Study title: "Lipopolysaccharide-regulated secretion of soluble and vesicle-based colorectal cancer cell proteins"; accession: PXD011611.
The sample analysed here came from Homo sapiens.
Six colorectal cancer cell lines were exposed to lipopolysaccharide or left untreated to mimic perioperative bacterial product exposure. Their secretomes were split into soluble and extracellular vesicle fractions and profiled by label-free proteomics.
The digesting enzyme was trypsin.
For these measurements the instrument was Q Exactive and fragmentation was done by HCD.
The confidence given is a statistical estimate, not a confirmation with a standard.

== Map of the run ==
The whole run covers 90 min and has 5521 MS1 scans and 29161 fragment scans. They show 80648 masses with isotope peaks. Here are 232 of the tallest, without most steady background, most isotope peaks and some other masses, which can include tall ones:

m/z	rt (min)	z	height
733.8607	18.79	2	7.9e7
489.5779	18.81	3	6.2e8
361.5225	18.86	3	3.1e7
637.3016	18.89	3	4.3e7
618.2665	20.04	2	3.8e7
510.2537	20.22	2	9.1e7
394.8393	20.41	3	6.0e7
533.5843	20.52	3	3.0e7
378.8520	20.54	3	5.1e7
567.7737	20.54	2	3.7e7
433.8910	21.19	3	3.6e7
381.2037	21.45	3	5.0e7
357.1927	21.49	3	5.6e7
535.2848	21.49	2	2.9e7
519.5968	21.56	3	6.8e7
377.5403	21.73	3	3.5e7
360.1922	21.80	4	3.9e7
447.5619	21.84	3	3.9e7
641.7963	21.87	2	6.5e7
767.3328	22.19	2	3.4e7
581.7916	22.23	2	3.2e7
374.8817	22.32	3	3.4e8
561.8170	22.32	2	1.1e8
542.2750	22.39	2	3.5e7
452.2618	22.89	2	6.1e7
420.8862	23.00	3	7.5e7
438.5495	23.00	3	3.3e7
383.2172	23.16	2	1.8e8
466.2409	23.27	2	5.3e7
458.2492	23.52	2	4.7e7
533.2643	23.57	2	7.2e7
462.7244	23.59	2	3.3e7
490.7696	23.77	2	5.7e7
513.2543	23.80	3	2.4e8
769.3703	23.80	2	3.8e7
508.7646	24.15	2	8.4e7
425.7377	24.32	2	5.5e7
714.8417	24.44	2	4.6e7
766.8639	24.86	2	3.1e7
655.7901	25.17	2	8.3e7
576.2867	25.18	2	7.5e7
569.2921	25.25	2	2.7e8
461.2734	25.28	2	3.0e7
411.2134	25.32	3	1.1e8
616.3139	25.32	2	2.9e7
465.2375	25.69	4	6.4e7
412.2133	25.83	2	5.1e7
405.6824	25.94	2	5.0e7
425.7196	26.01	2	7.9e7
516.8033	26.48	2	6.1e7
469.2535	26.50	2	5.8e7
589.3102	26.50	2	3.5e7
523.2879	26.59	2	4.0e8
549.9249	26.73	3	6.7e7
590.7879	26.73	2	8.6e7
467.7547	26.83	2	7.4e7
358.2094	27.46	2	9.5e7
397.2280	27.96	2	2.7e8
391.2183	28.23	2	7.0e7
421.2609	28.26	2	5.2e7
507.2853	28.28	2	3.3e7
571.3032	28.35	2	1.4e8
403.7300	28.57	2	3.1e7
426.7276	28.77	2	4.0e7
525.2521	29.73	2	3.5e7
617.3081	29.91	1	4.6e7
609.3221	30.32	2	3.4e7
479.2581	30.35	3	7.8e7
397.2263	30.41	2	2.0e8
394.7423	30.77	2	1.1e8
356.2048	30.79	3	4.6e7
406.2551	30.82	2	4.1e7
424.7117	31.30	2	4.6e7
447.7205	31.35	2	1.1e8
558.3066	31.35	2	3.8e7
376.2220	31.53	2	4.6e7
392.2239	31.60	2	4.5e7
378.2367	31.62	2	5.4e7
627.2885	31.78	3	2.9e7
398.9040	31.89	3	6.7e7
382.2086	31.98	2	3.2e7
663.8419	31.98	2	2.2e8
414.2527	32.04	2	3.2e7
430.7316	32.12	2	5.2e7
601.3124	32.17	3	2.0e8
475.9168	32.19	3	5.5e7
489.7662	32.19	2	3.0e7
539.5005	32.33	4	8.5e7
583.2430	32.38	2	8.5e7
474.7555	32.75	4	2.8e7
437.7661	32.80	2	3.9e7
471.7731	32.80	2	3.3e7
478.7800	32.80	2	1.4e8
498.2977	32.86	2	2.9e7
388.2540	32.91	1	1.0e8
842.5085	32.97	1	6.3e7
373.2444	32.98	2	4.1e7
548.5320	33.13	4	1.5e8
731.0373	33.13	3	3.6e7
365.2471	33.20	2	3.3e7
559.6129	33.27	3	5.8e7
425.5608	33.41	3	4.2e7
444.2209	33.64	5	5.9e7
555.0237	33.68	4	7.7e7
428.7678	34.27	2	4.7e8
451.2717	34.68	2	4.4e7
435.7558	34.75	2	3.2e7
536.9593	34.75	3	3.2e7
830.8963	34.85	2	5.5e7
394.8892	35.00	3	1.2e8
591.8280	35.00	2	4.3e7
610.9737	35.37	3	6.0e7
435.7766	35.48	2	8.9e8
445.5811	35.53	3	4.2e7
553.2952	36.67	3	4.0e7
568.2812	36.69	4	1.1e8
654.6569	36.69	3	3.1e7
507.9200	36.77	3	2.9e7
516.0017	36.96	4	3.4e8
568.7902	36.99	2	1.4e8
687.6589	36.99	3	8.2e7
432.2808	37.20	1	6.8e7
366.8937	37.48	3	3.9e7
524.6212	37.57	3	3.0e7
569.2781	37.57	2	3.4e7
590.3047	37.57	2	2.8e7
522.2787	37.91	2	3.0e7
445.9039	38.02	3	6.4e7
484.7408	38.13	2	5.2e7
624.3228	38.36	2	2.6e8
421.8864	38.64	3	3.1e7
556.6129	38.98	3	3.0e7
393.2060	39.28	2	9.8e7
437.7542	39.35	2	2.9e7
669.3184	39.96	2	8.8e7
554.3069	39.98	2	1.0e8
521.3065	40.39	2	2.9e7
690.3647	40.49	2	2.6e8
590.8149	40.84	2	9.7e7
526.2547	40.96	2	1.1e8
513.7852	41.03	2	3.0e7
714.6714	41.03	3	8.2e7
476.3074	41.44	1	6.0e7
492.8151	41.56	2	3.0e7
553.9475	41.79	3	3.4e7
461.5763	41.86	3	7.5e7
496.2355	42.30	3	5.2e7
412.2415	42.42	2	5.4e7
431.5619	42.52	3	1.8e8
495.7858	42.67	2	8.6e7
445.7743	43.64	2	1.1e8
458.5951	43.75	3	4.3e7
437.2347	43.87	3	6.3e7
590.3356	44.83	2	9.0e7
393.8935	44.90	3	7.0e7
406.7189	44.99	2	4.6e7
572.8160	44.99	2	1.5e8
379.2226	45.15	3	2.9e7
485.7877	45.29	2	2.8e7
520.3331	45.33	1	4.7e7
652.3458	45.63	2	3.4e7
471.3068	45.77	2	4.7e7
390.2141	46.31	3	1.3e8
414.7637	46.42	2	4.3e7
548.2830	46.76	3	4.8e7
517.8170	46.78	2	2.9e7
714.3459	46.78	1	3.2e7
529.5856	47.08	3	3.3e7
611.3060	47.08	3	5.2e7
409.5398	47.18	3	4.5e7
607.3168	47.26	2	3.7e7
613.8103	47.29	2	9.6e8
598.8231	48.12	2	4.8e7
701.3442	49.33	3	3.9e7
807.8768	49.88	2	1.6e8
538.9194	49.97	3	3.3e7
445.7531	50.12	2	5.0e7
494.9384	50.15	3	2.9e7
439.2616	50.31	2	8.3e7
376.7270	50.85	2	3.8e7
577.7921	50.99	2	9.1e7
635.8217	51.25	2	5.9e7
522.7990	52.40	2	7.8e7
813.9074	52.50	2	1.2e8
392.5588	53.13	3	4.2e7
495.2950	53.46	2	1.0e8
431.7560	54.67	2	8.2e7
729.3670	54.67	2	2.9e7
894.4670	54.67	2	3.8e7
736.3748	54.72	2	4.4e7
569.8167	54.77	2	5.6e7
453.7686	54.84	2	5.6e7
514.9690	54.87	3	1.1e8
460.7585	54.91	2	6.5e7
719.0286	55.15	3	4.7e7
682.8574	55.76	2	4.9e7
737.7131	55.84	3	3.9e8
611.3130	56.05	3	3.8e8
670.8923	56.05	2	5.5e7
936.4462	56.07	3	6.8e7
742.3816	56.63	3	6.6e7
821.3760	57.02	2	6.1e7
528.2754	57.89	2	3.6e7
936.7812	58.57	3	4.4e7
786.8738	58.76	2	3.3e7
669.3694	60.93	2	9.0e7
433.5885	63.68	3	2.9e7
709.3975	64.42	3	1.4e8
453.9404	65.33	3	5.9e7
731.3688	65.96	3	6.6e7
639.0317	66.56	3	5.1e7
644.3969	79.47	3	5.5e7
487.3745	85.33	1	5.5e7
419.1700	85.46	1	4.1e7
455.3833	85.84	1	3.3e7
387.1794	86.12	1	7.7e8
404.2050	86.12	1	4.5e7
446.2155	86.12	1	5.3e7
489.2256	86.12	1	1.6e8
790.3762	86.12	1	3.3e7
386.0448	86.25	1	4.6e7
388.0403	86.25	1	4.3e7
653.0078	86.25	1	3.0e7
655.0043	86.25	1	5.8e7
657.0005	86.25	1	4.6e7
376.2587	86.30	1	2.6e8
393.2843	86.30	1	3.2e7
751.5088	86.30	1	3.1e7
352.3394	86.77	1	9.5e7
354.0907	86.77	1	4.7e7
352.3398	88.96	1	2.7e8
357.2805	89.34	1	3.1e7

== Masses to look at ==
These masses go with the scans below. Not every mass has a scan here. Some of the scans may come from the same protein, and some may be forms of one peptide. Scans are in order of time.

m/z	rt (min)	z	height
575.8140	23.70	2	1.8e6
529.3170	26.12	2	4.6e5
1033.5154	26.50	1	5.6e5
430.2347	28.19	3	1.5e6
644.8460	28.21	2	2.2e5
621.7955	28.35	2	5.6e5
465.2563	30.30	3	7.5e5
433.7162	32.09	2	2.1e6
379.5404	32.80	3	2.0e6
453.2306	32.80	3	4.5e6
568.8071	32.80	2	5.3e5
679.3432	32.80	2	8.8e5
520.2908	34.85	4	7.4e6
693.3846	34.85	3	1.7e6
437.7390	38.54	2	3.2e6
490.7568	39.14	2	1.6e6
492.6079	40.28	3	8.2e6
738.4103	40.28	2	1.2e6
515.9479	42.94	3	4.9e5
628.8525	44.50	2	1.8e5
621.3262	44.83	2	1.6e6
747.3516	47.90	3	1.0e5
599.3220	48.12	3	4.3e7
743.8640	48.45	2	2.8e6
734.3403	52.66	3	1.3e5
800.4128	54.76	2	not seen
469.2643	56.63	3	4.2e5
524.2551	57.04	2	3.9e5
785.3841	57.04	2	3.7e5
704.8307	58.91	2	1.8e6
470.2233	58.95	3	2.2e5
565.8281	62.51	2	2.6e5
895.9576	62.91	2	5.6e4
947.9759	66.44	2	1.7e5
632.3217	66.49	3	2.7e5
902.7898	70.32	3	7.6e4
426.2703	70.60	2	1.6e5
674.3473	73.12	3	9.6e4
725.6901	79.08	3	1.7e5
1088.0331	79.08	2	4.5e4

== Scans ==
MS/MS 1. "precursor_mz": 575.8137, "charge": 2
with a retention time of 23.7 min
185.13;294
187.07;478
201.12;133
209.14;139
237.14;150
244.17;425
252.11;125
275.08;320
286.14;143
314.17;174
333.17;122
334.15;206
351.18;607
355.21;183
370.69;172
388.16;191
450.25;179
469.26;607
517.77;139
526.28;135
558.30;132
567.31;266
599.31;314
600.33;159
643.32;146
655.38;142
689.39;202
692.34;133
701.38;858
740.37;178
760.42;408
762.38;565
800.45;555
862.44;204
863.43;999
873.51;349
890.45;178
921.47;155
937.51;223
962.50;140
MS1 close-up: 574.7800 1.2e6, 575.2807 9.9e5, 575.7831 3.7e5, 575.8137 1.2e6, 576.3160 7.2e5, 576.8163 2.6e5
Matches:
- VNHVTLS[+27.9949]QPK, moderate
- VNHVT[+27.9949]LSQPK, very weak
The fragments leave the site open.
From: Beta-2-microglobulin (B2M, P61769)
Matched peaks, taking the likeliest candidate:
201.12  int VT
244.17  y2
252.11  int NH
333.17  b3-H2O
334.15  b3-NH3
351.18  b3
450.25  b4
469.26  y8++
517.77  y9-NH3++
526.28  y9++
567.31  p-NH3++
600.33  y5
701.38  y6
762.38  b7-NH3
800.45  y7
937.51  y8

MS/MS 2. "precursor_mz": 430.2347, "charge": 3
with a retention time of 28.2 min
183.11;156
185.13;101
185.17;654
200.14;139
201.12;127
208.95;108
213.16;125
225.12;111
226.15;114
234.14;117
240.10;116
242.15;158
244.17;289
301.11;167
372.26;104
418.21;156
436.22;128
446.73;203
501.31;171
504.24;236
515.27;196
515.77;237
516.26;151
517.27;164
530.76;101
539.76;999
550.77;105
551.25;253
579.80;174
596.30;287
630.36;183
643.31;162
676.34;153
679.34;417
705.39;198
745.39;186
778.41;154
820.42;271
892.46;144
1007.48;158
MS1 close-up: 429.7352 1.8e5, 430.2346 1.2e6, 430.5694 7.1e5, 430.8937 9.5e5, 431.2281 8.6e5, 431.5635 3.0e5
Matches:
- LQQVDGFEKPK, very strong
From: rRNA N(6)-adenosine-methyltransferase METTL5 (METTL5, Q9NRN9)
Matched peaks:
225.12  b2-NH3
226.15  y2-H2O
242.15  b2
244.17  y2
372.26  y3
501.31  y4
515.27  y9-H2O++
515.77  y9-NH3++
579.80  y10-NH3++
630.36  y5-H2O
705.39  y6
820.42  y7

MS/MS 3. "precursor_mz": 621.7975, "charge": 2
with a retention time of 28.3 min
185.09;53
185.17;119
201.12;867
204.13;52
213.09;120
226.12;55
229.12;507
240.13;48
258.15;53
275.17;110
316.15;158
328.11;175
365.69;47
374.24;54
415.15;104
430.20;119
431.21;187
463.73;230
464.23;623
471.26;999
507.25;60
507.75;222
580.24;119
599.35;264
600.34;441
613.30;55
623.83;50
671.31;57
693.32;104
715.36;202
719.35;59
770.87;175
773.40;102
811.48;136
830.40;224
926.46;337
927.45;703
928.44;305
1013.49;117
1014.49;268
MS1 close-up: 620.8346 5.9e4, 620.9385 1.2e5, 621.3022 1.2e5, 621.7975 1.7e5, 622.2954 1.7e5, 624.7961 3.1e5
Matches:
- DLSPDDPQ[+0.9840]VQK, strong
From: Cystatin-M (CST6, Q15828)
Matched peaks:
185.09  int SP
201.12  a2
213.09  int PD
229.12  b2
258.15  y2-NH3
275.17  y2
316.15  b3
328.11  int PDD
374.24  y3
415.15  int SPDD
464.23  y8++
507.75  y9++
600.34  y5
715.36  y6
830.40  y7
927.45  y8
1014.49  y9

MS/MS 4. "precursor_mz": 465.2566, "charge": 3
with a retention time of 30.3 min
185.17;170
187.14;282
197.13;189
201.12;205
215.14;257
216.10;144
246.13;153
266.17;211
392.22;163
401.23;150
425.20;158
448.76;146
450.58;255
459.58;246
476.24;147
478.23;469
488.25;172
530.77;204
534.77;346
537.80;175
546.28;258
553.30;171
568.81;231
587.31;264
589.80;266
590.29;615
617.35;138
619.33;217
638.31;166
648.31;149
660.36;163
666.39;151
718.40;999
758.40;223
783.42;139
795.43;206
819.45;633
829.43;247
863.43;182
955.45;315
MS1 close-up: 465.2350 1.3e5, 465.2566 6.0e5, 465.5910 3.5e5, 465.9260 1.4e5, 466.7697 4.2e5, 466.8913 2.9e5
Matches:
- TRTEVFEISRR, strong
From: Platelet-derived growth factor subunit B (PDGFB, P01127)
Matched peaks:
266.17  y4++
401.23  y3-NH3
459.58  p-NH3+++
488.25  b4
568.81  y9++
587.31  b5
863.43  b7

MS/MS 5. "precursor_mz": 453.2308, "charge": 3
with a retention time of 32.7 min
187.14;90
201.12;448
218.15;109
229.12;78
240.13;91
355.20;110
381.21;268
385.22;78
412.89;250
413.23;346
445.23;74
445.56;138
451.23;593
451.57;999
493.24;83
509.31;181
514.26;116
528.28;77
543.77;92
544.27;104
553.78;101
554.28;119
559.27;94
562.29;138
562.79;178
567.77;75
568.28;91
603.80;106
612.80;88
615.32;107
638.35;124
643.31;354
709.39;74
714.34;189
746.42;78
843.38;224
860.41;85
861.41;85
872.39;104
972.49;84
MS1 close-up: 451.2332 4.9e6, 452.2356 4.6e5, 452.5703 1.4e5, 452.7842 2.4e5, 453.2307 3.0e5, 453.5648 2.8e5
Matches:
- ATVTLEDHLAC[+57.0215]K, strong
From: Platelet-derived growth factor subunit B (PDGFB, P01127)
Matched peaks:
355.20  b4-H2O
493.24  y8++
543.77  y9++
544.27  y9++ isotope
872.39  y7

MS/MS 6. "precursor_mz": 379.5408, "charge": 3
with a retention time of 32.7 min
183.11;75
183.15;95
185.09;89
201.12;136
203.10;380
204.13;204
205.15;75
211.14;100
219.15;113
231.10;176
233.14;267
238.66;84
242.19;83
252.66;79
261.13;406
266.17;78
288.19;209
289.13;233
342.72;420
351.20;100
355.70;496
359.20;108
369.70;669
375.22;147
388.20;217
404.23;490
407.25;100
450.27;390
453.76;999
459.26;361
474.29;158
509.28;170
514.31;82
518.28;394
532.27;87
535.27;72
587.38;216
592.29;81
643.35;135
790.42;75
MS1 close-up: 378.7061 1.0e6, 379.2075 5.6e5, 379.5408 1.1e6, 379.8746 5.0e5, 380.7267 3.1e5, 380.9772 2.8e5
Matches:
- TEVFEISRR, very strong
From: Platelet-derived growth factor subunit B (PDGFB, P01127)
Matched peaks:
203.10  a2
231.10  b2
266.17  y4++
404.23  y6++
453.76  y7++
509.28  y8-H2O++
514.31  y4-NH3
518.28  y8++
643.35  y5-NH3
790.42  y6-NH3

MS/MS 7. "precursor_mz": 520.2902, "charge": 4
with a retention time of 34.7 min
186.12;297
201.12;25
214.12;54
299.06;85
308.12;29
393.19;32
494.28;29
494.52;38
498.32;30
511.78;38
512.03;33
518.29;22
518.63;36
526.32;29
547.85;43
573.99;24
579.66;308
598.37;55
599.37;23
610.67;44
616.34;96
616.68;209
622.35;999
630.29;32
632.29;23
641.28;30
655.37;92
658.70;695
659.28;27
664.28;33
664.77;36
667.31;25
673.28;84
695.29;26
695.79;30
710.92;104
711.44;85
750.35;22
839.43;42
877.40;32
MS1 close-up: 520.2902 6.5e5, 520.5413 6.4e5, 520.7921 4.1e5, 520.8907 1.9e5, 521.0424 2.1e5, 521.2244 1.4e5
Matches:
- NVQC[+57.0215]RPTQVQLRPVQVR, very strong
From: Platelet-derived growth factor subunit B (PDGFB, P01127)
Matched peaks:
186.12  a2
214.12  b2
498.32  y8++
526.32  y13+++
547.85  y9++
579.66  y14+++
598.37  y5
622.35  y15+++
641.28  b5-NH3
655.37  y16+++
710.92  y12++

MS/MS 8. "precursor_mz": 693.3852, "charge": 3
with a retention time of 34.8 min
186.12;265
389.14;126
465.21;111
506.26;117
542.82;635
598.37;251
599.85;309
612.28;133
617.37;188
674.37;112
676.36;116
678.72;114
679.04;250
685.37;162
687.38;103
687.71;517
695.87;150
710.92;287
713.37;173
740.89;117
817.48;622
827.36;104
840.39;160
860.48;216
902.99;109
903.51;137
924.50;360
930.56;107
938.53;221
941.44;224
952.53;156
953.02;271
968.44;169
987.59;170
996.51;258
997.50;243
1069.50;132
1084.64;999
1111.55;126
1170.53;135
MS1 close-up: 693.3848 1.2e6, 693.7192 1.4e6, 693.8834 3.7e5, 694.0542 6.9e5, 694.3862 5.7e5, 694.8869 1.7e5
Matches:
- NVQC[+57.0215]RPTQVQLRPVQVR, strong
From: Platelet-derived growth factor subunit B (PDGFB, P01127)
Matched peaks:
186.12  a2
598.37  y5
687.38  p-H2O+++
687.71  p-NH3+++
710.92  y12++
740.89  b12++
860.48  y14-NH3++
902.99  b15++
924.50  y15-NH3++
952.53  b16++
Probably co-isolated: STNPGISIGDVAKK, 2+, precursor 693.88. Ions: y6 617.37, y8 817.48, y9 930.56, y10 987.59, y11 1084.64

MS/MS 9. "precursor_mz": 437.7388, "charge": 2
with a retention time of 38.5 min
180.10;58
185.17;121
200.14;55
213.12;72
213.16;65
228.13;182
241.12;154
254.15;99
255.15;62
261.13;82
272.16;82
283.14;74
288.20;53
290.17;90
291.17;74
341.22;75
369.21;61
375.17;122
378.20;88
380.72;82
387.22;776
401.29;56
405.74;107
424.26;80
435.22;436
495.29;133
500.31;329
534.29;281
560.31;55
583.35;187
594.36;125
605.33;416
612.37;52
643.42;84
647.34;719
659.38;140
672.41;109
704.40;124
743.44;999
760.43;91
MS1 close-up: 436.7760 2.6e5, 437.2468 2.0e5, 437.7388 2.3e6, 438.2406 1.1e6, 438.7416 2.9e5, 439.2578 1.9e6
Matches:
- GGIM[+15.9949]LPE[+14.0157]K, strong
From: 10 kDa heat shock protein, mitochondrial (HSPE1, P61604)
Matched peaks:
200.14  a3
228.13  b3
272.16  y2-H2O
290.17  y2
369.21  y3-H2O
375.17  b4
380.72  y6++
387.22  y3
405.74  p-CH4SO++
424.26  b5-CH4SO
500.31  y4
583.35  y5-CH4SO
647.34  y5
760.43  y6

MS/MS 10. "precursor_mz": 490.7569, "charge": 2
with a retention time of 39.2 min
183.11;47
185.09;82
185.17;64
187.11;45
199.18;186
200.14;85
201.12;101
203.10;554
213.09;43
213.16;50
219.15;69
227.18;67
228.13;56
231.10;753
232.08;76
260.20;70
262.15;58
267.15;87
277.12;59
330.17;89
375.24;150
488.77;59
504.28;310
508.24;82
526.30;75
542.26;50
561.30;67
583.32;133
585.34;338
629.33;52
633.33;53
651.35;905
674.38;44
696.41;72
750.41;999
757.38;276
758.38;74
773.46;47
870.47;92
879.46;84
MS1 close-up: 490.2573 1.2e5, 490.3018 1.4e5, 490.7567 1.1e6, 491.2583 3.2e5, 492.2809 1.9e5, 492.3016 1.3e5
Matches:
- TEVFEISR, very strong
From: Platelet-derived growth factor subunit B (PDGFB, P01127)
Matched peaks:
183.11  int IS-H2O
201.12  int IS
203.10  a2
213.09  b2-H2O
231.10  b2
262.15  y2
277.12  int FE
330.17  b3
375.24  y3
504.28  y4
651.35  y5
750.41  y6
879.46  y7

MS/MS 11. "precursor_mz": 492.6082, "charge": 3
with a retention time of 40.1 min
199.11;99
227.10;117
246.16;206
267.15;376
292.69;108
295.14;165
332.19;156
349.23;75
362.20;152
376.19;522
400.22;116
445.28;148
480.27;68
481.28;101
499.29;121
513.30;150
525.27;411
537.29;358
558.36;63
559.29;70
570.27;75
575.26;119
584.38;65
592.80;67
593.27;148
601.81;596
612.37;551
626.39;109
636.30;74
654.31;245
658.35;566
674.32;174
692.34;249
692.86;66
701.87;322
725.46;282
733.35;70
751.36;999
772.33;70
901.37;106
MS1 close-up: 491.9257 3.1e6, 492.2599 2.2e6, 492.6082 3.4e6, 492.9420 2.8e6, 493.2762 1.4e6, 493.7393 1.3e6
Matches:
- VGDKVLLPEYGGTK, very strong
From: 10 kDa heat shock protein, mitochondrial (HSPE1, P61604)
Matched peaks:
199.11  int PE-CO
227.10  int PE
362.20  y4
376.19  y7++
400.22  b4
480.27  y9-H2O++
481.28  b5-H2O
499.29  b5
525.27  y5
584.38  a6
612.37  b6
636.30  y6-H2O
654.31  y6
725.46  b7
733.35  y7-H2O
751.36  y7

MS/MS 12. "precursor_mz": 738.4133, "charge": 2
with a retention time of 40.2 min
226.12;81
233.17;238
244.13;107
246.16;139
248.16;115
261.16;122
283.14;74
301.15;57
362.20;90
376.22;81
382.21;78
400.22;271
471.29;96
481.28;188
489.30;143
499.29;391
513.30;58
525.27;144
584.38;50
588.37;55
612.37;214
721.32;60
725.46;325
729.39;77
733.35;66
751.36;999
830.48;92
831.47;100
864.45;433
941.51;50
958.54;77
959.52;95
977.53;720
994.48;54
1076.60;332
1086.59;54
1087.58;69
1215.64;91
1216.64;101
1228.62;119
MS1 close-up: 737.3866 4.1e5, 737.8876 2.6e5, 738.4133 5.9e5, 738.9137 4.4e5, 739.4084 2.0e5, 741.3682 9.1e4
The same neutral mass as scan 11, in a different charge state and at about the same time. Shared peaks include scan 11's b4, b5, b6, b7, y4, y5 and y7.
Matches:
- VGDKVLLPEYGGTK, very strong
From: 10 kDa heat shock protein, mitochondrial (HSPE1, P61604)
Matched peaks:
244.13  a3
248.16  y2
301.15  int GDK
362.20  y4
382.21  b4-H2O
400.22  b4
471.29  a5
481.28  b5-H2O
499.29  b5
525.27  y5
584.38  a6
612.37  b6
725.46  b7
733.35  y7-H2O
751.36  y7
864.45  y8
959.52  y9-H2O
977.53  y9
1076.60  y10
Probably co-isolated: FLEQQNQVLQTK, 2+, precursor 738.40. Ions: b2 261.16, y3 376.22, y4 489.30, y5 588.37, y7 830.48, y8 958.54, y9 1086.59, y10 1215.64

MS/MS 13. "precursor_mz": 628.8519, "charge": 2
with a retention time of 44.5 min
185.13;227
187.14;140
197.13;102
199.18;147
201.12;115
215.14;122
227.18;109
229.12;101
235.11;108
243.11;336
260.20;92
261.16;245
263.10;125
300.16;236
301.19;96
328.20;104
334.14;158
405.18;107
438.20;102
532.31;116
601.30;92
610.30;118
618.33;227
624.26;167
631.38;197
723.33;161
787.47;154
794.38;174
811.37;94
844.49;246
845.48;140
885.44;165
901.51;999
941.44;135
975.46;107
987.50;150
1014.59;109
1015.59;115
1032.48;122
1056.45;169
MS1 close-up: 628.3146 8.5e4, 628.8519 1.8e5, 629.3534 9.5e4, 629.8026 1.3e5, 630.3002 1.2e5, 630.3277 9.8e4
Matches:
- AGNLGGGVVTIE[+14.0157]R, strong
From: Large ribosomal subunit protein eL22 (RPL22, P35268)
Matched peaks:
243.11  b3
532.31  y4
631.38  y5
787.47  y7
844.49  y8
901.51  y9
1014.59  y10
1015.59  y10 isotope

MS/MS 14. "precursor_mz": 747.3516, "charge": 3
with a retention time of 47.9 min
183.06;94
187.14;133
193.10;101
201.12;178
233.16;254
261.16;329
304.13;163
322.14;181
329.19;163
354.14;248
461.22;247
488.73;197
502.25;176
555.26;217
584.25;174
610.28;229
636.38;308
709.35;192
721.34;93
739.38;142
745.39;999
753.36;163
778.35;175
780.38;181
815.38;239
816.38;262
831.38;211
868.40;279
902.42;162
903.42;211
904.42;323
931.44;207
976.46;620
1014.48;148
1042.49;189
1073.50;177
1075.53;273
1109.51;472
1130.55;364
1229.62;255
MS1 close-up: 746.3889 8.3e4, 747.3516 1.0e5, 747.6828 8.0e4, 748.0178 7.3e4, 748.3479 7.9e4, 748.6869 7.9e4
Matches:
- GYTLADNGKAC[+57.0215]IPTGPYPC[+57.0215]GK, strong
From: Coagulation factor X (F10, P00742)
Matched peaks:
193.10  a2
304.13  b3-H2O
322.14  b3
461.22  y4
488.73  y9++
721.34  y6
753.36  y14++
778.35  y7
902.42  b9-H2O
903.42  y17++
976.46  y9

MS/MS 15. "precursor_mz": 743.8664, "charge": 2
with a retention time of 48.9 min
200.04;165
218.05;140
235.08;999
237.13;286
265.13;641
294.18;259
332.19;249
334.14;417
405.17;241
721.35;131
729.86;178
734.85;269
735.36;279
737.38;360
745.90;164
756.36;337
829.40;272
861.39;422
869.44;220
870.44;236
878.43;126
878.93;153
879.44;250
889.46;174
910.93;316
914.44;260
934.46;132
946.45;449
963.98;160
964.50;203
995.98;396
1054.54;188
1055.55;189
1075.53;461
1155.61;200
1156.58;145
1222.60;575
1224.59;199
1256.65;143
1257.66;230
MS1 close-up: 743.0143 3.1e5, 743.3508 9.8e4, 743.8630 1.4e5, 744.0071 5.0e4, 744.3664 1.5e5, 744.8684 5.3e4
Matches: unknown

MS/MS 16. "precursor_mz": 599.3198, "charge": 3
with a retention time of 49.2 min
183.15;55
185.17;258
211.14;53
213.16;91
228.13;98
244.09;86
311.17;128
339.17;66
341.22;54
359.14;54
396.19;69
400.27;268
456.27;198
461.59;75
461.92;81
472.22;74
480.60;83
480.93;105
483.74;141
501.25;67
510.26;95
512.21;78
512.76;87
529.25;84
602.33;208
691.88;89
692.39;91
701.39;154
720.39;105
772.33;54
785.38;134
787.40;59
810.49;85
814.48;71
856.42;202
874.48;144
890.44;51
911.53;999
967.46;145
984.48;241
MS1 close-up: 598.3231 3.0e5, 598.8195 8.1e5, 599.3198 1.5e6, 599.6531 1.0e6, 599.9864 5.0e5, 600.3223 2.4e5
Matches: unassigned

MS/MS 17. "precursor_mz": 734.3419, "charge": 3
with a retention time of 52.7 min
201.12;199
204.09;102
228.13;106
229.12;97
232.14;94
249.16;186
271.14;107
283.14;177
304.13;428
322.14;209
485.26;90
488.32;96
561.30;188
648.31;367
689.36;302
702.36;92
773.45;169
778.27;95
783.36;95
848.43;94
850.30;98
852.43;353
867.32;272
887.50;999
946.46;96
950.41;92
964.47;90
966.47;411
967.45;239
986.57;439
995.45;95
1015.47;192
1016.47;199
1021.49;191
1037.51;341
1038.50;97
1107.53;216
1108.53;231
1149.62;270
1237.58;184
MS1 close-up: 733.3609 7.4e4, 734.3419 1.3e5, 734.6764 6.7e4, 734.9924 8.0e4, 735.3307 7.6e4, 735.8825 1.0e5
Matches: unknown

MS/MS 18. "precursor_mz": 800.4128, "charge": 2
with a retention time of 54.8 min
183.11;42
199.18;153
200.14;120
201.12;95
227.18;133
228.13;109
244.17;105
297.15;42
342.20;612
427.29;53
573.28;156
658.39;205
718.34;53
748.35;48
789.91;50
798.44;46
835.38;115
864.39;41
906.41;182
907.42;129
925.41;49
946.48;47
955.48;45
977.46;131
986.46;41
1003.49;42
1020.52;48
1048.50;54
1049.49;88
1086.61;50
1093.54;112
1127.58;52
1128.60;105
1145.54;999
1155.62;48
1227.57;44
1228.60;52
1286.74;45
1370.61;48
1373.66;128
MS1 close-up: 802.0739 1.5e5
Matches:
- LLDLPAAASSEDIER, very strong
From: Galanin peptides (GAL, P22466)
Matched peaks:
199.18  a2
227.18  b2
342.20  b3
573.28  y11++
748.35  y6
835.38  y7
906.41  y8
977.46  y9
1048.50  y10
1145.54  y11
1373.66  y13

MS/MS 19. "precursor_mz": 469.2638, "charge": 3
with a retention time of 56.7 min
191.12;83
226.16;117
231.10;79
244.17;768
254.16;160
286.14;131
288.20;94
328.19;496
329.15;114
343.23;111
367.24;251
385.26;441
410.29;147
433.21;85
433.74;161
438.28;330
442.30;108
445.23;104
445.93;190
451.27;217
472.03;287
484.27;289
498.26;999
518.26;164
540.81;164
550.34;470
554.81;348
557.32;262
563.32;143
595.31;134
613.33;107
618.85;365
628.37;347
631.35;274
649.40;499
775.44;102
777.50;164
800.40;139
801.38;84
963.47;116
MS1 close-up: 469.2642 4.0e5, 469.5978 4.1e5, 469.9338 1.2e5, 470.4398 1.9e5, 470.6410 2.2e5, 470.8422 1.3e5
Matches:
- M[+15.9949]KIELFADVVPK, very strong
From: Peptidyl-prolyl cis-trans isomerase H (PPIH, O43447)
Matched peaks:
226.16  y2-H2O
244.17  y2
286.14  int ADV
343.23  y3
433.21  int FADV
442.30  y4
518.26  b4
557.32  y5
628.37  y6
631.35  b5
775.44  y7

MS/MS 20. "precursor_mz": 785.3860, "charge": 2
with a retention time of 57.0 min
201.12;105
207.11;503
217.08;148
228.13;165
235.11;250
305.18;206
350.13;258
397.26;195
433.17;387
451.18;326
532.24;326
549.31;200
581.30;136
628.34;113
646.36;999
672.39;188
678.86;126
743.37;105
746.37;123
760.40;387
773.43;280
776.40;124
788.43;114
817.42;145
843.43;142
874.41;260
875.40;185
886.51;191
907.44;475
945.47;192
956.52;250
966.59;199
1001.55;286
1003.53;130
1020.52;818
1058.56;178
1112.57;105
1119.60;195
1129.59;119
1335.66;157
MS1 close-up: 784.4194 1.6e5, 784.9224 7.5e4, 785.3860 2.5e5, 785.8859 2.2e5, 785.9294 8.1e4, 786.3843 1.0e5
Matches:
- SFDTVIM[+15.9949]NPPFGTK, very strong
From: rRNA N(6)-adenosine-methyltransferase METTL5 (METTL5, Q9NRN9)
Matched peaks:
201.12  int TV
207.11  a2
217.08  int DT
235.11  b2
305.18  y3
350.13  b3
433.17  b4-H2O
451.18  b4
532.24  b5-H2O
549.31  y5
628.34  y6-H2O
646.36  y6
743.37  y7-NH3
746.37  b7-CH4SO
760.40  y7
907.44  y8
956.52  y9-CH4SO
1020.52  y9
1119.60  y10
1335.66  y12

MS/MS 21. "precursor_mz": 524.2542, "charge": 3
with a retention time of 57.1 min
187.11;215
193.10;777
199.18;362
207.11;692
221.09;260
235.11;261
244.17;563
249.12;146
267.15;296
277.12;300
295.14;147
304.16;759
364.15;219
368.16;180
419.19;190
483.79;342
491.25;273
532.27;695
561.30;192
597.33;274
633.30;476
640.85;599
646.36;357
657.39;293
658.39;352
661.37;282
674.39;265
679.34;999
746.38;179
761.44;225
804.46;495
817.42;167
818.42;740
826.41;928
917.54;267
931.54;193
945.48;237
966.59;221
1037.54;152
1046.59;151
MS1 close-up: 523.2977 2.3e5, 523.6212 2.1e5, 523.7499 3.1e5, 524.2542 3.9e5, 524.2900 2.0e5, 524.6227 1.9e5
Matches:
- SFDTVIM[+15.9949]N[+0.9840]PPFGTK, very weak
From: rRNA N(6)-adenosine-methyltransferase METTL5 (METTL5, Q9NRN9), if the peptide is right
Matched peaks:
207.11  a2
235.11  b2
532.27  y5-NH3
646.36  y6

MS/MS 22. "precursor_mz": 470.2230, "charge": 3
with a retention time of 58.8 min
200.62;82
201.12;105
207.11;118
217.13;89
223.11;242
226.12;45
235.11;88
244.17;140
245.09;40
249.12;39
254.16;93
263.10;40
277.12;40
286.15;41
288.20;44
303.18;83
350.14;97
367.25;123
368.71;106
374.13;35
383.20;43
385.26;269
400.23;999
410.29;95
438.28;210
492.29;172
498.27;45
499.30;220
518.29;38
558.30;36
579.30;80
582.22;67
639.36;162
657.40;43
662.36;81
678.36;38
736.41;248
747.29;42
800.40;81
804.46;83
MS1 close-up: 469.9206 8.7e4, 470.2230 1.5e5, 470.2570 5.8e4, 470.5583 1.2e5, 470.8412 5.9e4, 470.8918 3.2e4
Matches:
- SYSFDFYVPQR, strong
From: Out at first protein homolog (OAF, Q86UD1)
Matched peaks:
200.62  y3++
207.11  int SF-CO
223.11  a2
226.12  int PQ
235.11  int SF
263.10  int FD
286.15  y2-NH3
303.18  y2
350.14  int SFD
383.20  y3-NH3
400.23  y3
499.30  y4
582.22  b5-H2O
662.36  y5
747.29  b6

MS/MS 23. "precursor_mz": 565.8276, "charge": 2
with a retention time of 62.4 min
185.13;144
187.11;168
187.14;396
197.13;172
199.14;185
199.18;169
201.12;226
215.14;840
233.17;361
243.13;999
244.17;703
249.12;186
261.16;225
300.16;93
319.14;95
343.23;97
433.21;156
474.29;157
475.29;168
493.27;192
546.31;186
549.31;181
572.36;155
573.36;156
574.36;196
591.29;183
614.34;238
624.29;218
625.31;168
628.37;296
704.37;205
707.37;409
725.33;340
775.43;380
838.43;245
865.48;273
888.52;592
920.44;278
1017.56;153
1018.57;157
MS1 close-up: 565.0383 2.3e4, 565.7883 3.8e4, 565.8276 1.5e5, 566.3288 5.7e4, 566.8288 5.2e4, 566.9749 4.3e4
Against scan 19, the neutral mass is about 275.13 Da lighter. Shared peaks include scan 19's y2, y3, y6 and y7. Shifted by that mass: scan 19's b4 to 243.13 (b2 here).
Matches:
- IELFADVVPK, very strong
From: Peptidyl-prolyl cis-trans isomerase H (PPIH, O43447)
Matched peaks:
215.14  a2
243.13  b2
244.17  y2
343.23  y3
433.21  int FADV
628.37  y6
775.43  y7
888.52  y8
1017.56  y9
1018.57  y9 isotope

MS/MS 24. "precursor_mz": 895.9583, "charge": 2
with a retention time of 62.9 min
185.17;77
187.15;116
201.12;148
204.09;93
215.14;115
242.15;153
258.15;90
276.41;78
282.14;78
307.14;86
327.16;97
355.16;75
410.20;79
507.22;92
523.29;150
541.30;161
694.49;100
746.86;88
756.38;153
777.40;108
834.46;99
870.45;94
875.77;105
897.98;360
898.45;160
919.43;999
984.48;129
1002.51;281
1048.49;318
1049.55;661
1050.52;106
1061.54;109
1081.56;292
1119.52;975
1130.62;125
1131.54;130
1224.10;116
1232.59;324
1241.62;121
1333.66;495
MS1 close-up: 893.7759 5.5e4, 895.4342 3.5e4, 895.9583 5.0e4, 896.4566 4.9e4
Matches:
- SLGSLTIAEPAMIAEC[+57.0215]K, very strong
From: Platelet-derived growth factor subunit B (PDGFB, P01127)
Matched peaks:
187.15  int LT-CO
201.12  b2
215.14  int LT
258.15  b3
307.14  y2
327.16  b4-H2O
507.22  y4
541.30  b6-H2O
919.43  y8
1048.49  y9
1119.52  y10
1232.59  y11
1333.66  y12

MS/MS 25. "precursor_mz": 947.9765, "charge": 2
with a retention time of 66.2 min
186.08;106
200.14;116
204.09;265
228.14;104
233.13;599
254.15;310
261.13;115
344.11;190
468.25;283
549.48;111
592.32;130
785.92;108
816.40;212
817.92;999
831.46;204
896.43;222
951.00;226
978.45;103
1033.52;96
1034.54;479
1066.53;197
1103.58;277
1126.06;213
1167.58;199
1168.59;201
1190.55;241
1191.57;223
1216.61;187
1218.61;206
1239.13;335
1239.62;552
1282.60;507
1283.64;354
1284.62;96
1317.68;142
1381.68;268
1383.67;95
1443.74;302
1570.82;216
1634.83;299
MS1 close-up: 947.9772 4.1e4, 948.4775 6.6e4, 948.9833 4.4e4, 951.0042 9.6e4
Matches:
- M[+15.9949]IPGVVDTGLFINM[+15.9949]AER, strong
From: Ribose-5-phosphate isomerase (RPIA, P49247)
Matched peaks:
233.13  a2
254.15  int PGV
261.13  b2
468.25  int PGVVD
785.92  y15-CH4SO++
817.92  y15++
896.43  y7
1066.53  y9
1103.58  y10-CH4SO
1167.58  y10
1168.59  y10 isotope
1218.61  y11-CH4SO
1282.60  y11
1317.68  y12-CH4SO
1381.68  y12
1570.82  y15-CH4SO
1634.83  y15

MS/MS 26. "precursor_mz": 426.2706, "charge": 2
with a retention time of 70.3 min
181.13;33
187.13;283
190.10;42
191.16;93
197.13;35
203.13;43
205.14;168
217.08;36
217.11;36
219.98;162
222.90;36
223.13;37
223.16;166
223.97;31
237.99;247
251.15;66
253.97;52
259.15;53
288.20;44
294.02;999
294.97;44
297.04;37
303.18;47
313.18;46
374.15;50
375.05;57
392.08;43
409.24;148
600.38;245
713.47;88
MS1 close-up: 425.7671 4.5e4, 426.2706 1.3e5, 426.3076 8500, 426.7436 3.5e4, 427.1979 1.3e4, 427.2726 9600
Matches: no confident match

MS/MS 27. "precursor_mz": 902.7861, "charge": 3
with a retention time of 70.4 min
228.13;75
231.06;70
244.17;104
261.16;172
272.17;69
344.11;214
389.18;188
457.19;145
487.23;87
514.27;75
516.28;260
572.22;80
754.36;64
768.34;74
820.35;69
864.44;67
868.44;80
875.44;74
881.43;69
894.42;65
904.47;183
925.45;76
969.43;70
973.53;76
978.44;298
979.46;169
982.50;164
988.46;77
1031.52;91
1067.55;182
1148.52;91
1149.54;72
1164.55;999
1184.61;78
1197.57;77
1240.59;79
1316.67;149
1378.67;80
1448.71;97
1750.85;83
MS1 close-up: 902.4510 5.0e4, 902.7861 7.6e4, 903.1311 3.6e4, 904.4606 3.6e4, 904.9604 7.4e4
Matches: no peptide assigned

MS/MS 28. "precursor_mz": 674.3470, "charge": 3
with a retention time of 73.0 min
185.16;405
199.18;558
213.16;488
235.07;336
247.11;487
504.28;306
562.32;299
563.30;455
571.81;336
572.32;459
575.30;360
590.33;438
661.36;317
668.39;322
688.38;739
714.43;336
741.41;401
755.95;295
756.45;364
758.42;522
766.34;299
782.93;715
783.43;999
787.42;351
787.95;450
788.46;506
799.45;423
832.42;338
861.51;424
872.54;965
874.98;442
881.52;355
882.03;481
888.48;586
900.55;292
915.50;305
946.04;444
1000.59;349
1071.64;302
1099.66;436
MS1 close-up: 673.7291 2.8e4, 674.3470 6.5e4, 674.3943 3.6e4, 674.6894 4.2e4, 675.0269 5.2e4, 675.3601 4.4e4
Matches:
- FAEAFEAIPR[+0.9840]ALAENSGVK, very weak
From: T-complex protein 1 subunit theta (CCT8, P50990), if the peptide is right
Matched peaks:
504.28  y5
563.30  y11-NH3++
571.81  y11++
766.34  b7
799.45  y8-H2O
888.48  y9

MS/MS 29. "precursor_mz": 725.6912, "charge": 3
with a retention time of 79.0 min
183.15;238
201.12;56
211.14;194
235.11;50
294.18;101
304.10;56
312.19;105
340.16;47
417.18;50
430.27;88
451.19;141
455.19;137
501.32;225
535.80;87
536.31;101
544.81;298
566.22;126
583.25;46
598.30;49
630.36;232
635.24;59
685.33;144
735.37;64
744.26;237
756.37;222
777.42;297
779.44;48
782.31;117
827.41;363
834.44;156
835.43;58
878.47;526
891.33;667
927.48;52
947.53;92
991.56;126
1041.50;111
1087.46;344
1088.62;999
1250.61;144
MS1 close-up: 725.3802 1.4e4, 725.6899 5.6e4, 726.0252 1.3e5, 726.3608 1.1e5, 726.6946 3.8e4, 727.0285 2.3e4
Matches:
- EPGGQDC[+57.0215]FPVPLTFEAALAR, strong
From: Receptor-type tyrosine-protein phosphatase U (PTPRU, Q92729)
Matched peaks:
183.15  int PL-CO
211.14  int PL
294.18  int PVP
312.19  int PLT
430.27  y4
451.19  b5-H2O
455.19  int PGGQD
501.32  y5
535.80  y10-H2O++
536.31  y10-H2O++ isotope
544.81  y10++
566.22  b6-H2O
630.36  y6
744.26  b7
777.42  y7
878.47  y8
891.33  b8
991.56  y9
1087.46  b10
1088.62  y10

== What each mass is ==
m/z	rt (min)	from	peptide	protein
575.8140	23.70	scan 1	VNHVTLS[+27.9949]QPK (site uncertain)	B2M
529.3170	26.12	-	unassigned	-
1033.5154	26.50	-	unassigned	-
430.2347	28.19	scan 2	LQQVDGFEKPK	METTL5
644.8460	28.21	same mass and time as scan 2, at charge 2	LQQVDGFEKPK	METTL5
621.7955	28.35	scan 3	DLSPDDPQ[+0.9840]VQK	CST6
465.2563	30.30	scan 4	TRTEVFEISRR	PDGFB
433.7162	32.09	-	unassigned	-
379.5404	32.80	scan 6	TEVFEISRR	PDGFB
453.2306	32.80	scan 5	ATVTLEDHLAC[+57.0215]K	PDGFB
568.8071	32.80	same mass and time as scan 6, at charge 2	TEVFEISRR	PDGFB
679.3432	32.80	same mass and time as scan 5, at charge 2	ATVTLEDHLAC[+57.0215]K	PDGFB
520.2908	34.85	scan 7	NVQC[+57.0215]RPTQVQLRPVQVR	PDGFB
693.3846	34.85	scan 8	NVQC[+57.0215]RPTQVQLRPVQVR	PDGFB
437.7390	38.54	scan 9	GGIM[+15.9949]LPE[+14.0157]K	HSPE1
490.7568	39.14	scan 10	TEVFEISR	PDGFB
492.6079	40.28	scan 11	VGDKVLLPEYGGTK	HSPE1
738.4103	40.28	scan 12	VGDKVLLPEYGGTK	HSPE1
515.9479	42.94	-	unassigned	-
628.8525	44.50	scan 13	AGNLGGGVVTIE[+14.0157]R	RPL22
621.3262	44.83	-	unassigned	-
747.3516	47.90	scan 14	GYTLADNGKAC[+57.0215]IPTGPYPC[+57.0215]GK	F10
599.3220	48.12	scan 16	unassigned	-
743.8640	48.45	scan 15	unassigned	-
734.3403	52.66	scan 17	unassigned	-
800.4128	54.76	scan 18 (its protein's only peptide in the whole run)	LLDLPAAASSEDIER	GAL (rests on one peptide)
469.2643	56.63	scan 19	M[+15.9949]KIELFADVVPK	PPIH
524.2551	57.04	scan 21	SFDTVIM[+15.9949]N[+0.9840]PPFGTK (only a guess)	METTL5, if the peptide is right
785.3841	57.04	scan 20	SFDTVIM[+15.9949]NPPFGTK	METTL5
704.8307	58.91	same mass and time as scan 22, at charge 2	SYSFDFYVPQR	OAF
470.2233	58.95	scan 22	SYSFDFYVPQR	OAF
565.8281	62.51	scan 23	IELFADVVPK	PPIH
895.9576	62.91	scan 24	SLGSLTIAEPAMIAEC[+57.0215]K	PDGFB
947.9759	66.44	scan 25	M[+15.9949]IPGVVDTGLFINM[+15.9949]AER	RPIA
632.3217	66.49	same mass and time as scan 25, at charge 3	M[+15.9949]IPGVVDTGLFINM[+15.9949]AER	RPIA
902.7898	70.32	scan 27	unassigned	-
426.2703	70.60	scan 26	unassigned	-
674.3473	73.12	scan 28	FAEAFEAIPR[+0.9840]ALAENSGVK (only a guess)	CCT8, if the peptide is right
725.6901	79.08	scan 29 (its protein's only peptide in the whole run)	EPGGQDC[+57.0215]FPVPLTFEAALAR	PTPRU (rests on one peptide)
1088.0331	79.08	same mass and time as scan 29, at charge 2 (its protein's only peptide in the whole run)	EPGGQDC[+57.0215]FPVPLTFEAALAR	PTPRU (rests on one peptide)

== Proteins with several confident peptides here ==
- Scans 2 and 20: 2 peptides of rRNA N(6)-adenosine-methyltransferase METTL5 (METTL5, Q9NRN9). These scans cover residues 13-23 and 119-132 of its 209 residues. Scan 21 may belong here too.
- Scans 4, 5, 6, 7, 8, 10 and 24: 6 peptides of Platelet-derived growth factor subunit B (PDGFB, P01127). These scans cover residues 82-109, 138-154 and 168-179 of its 241 residues.
- Scans 9, 11 and 12: 2 peptides of 10 kDa heat shock protein, mitochondrial (HSPE1, P61604). These scans cover residues 29-36 and 67-80 of its 102 residues.
- Scans 19 and 23: 2 peptides of Peptidyl-prolyl cis-trans isomerase H (PPIH, O43447). These scans cover residues 27-38 of its 177 residues.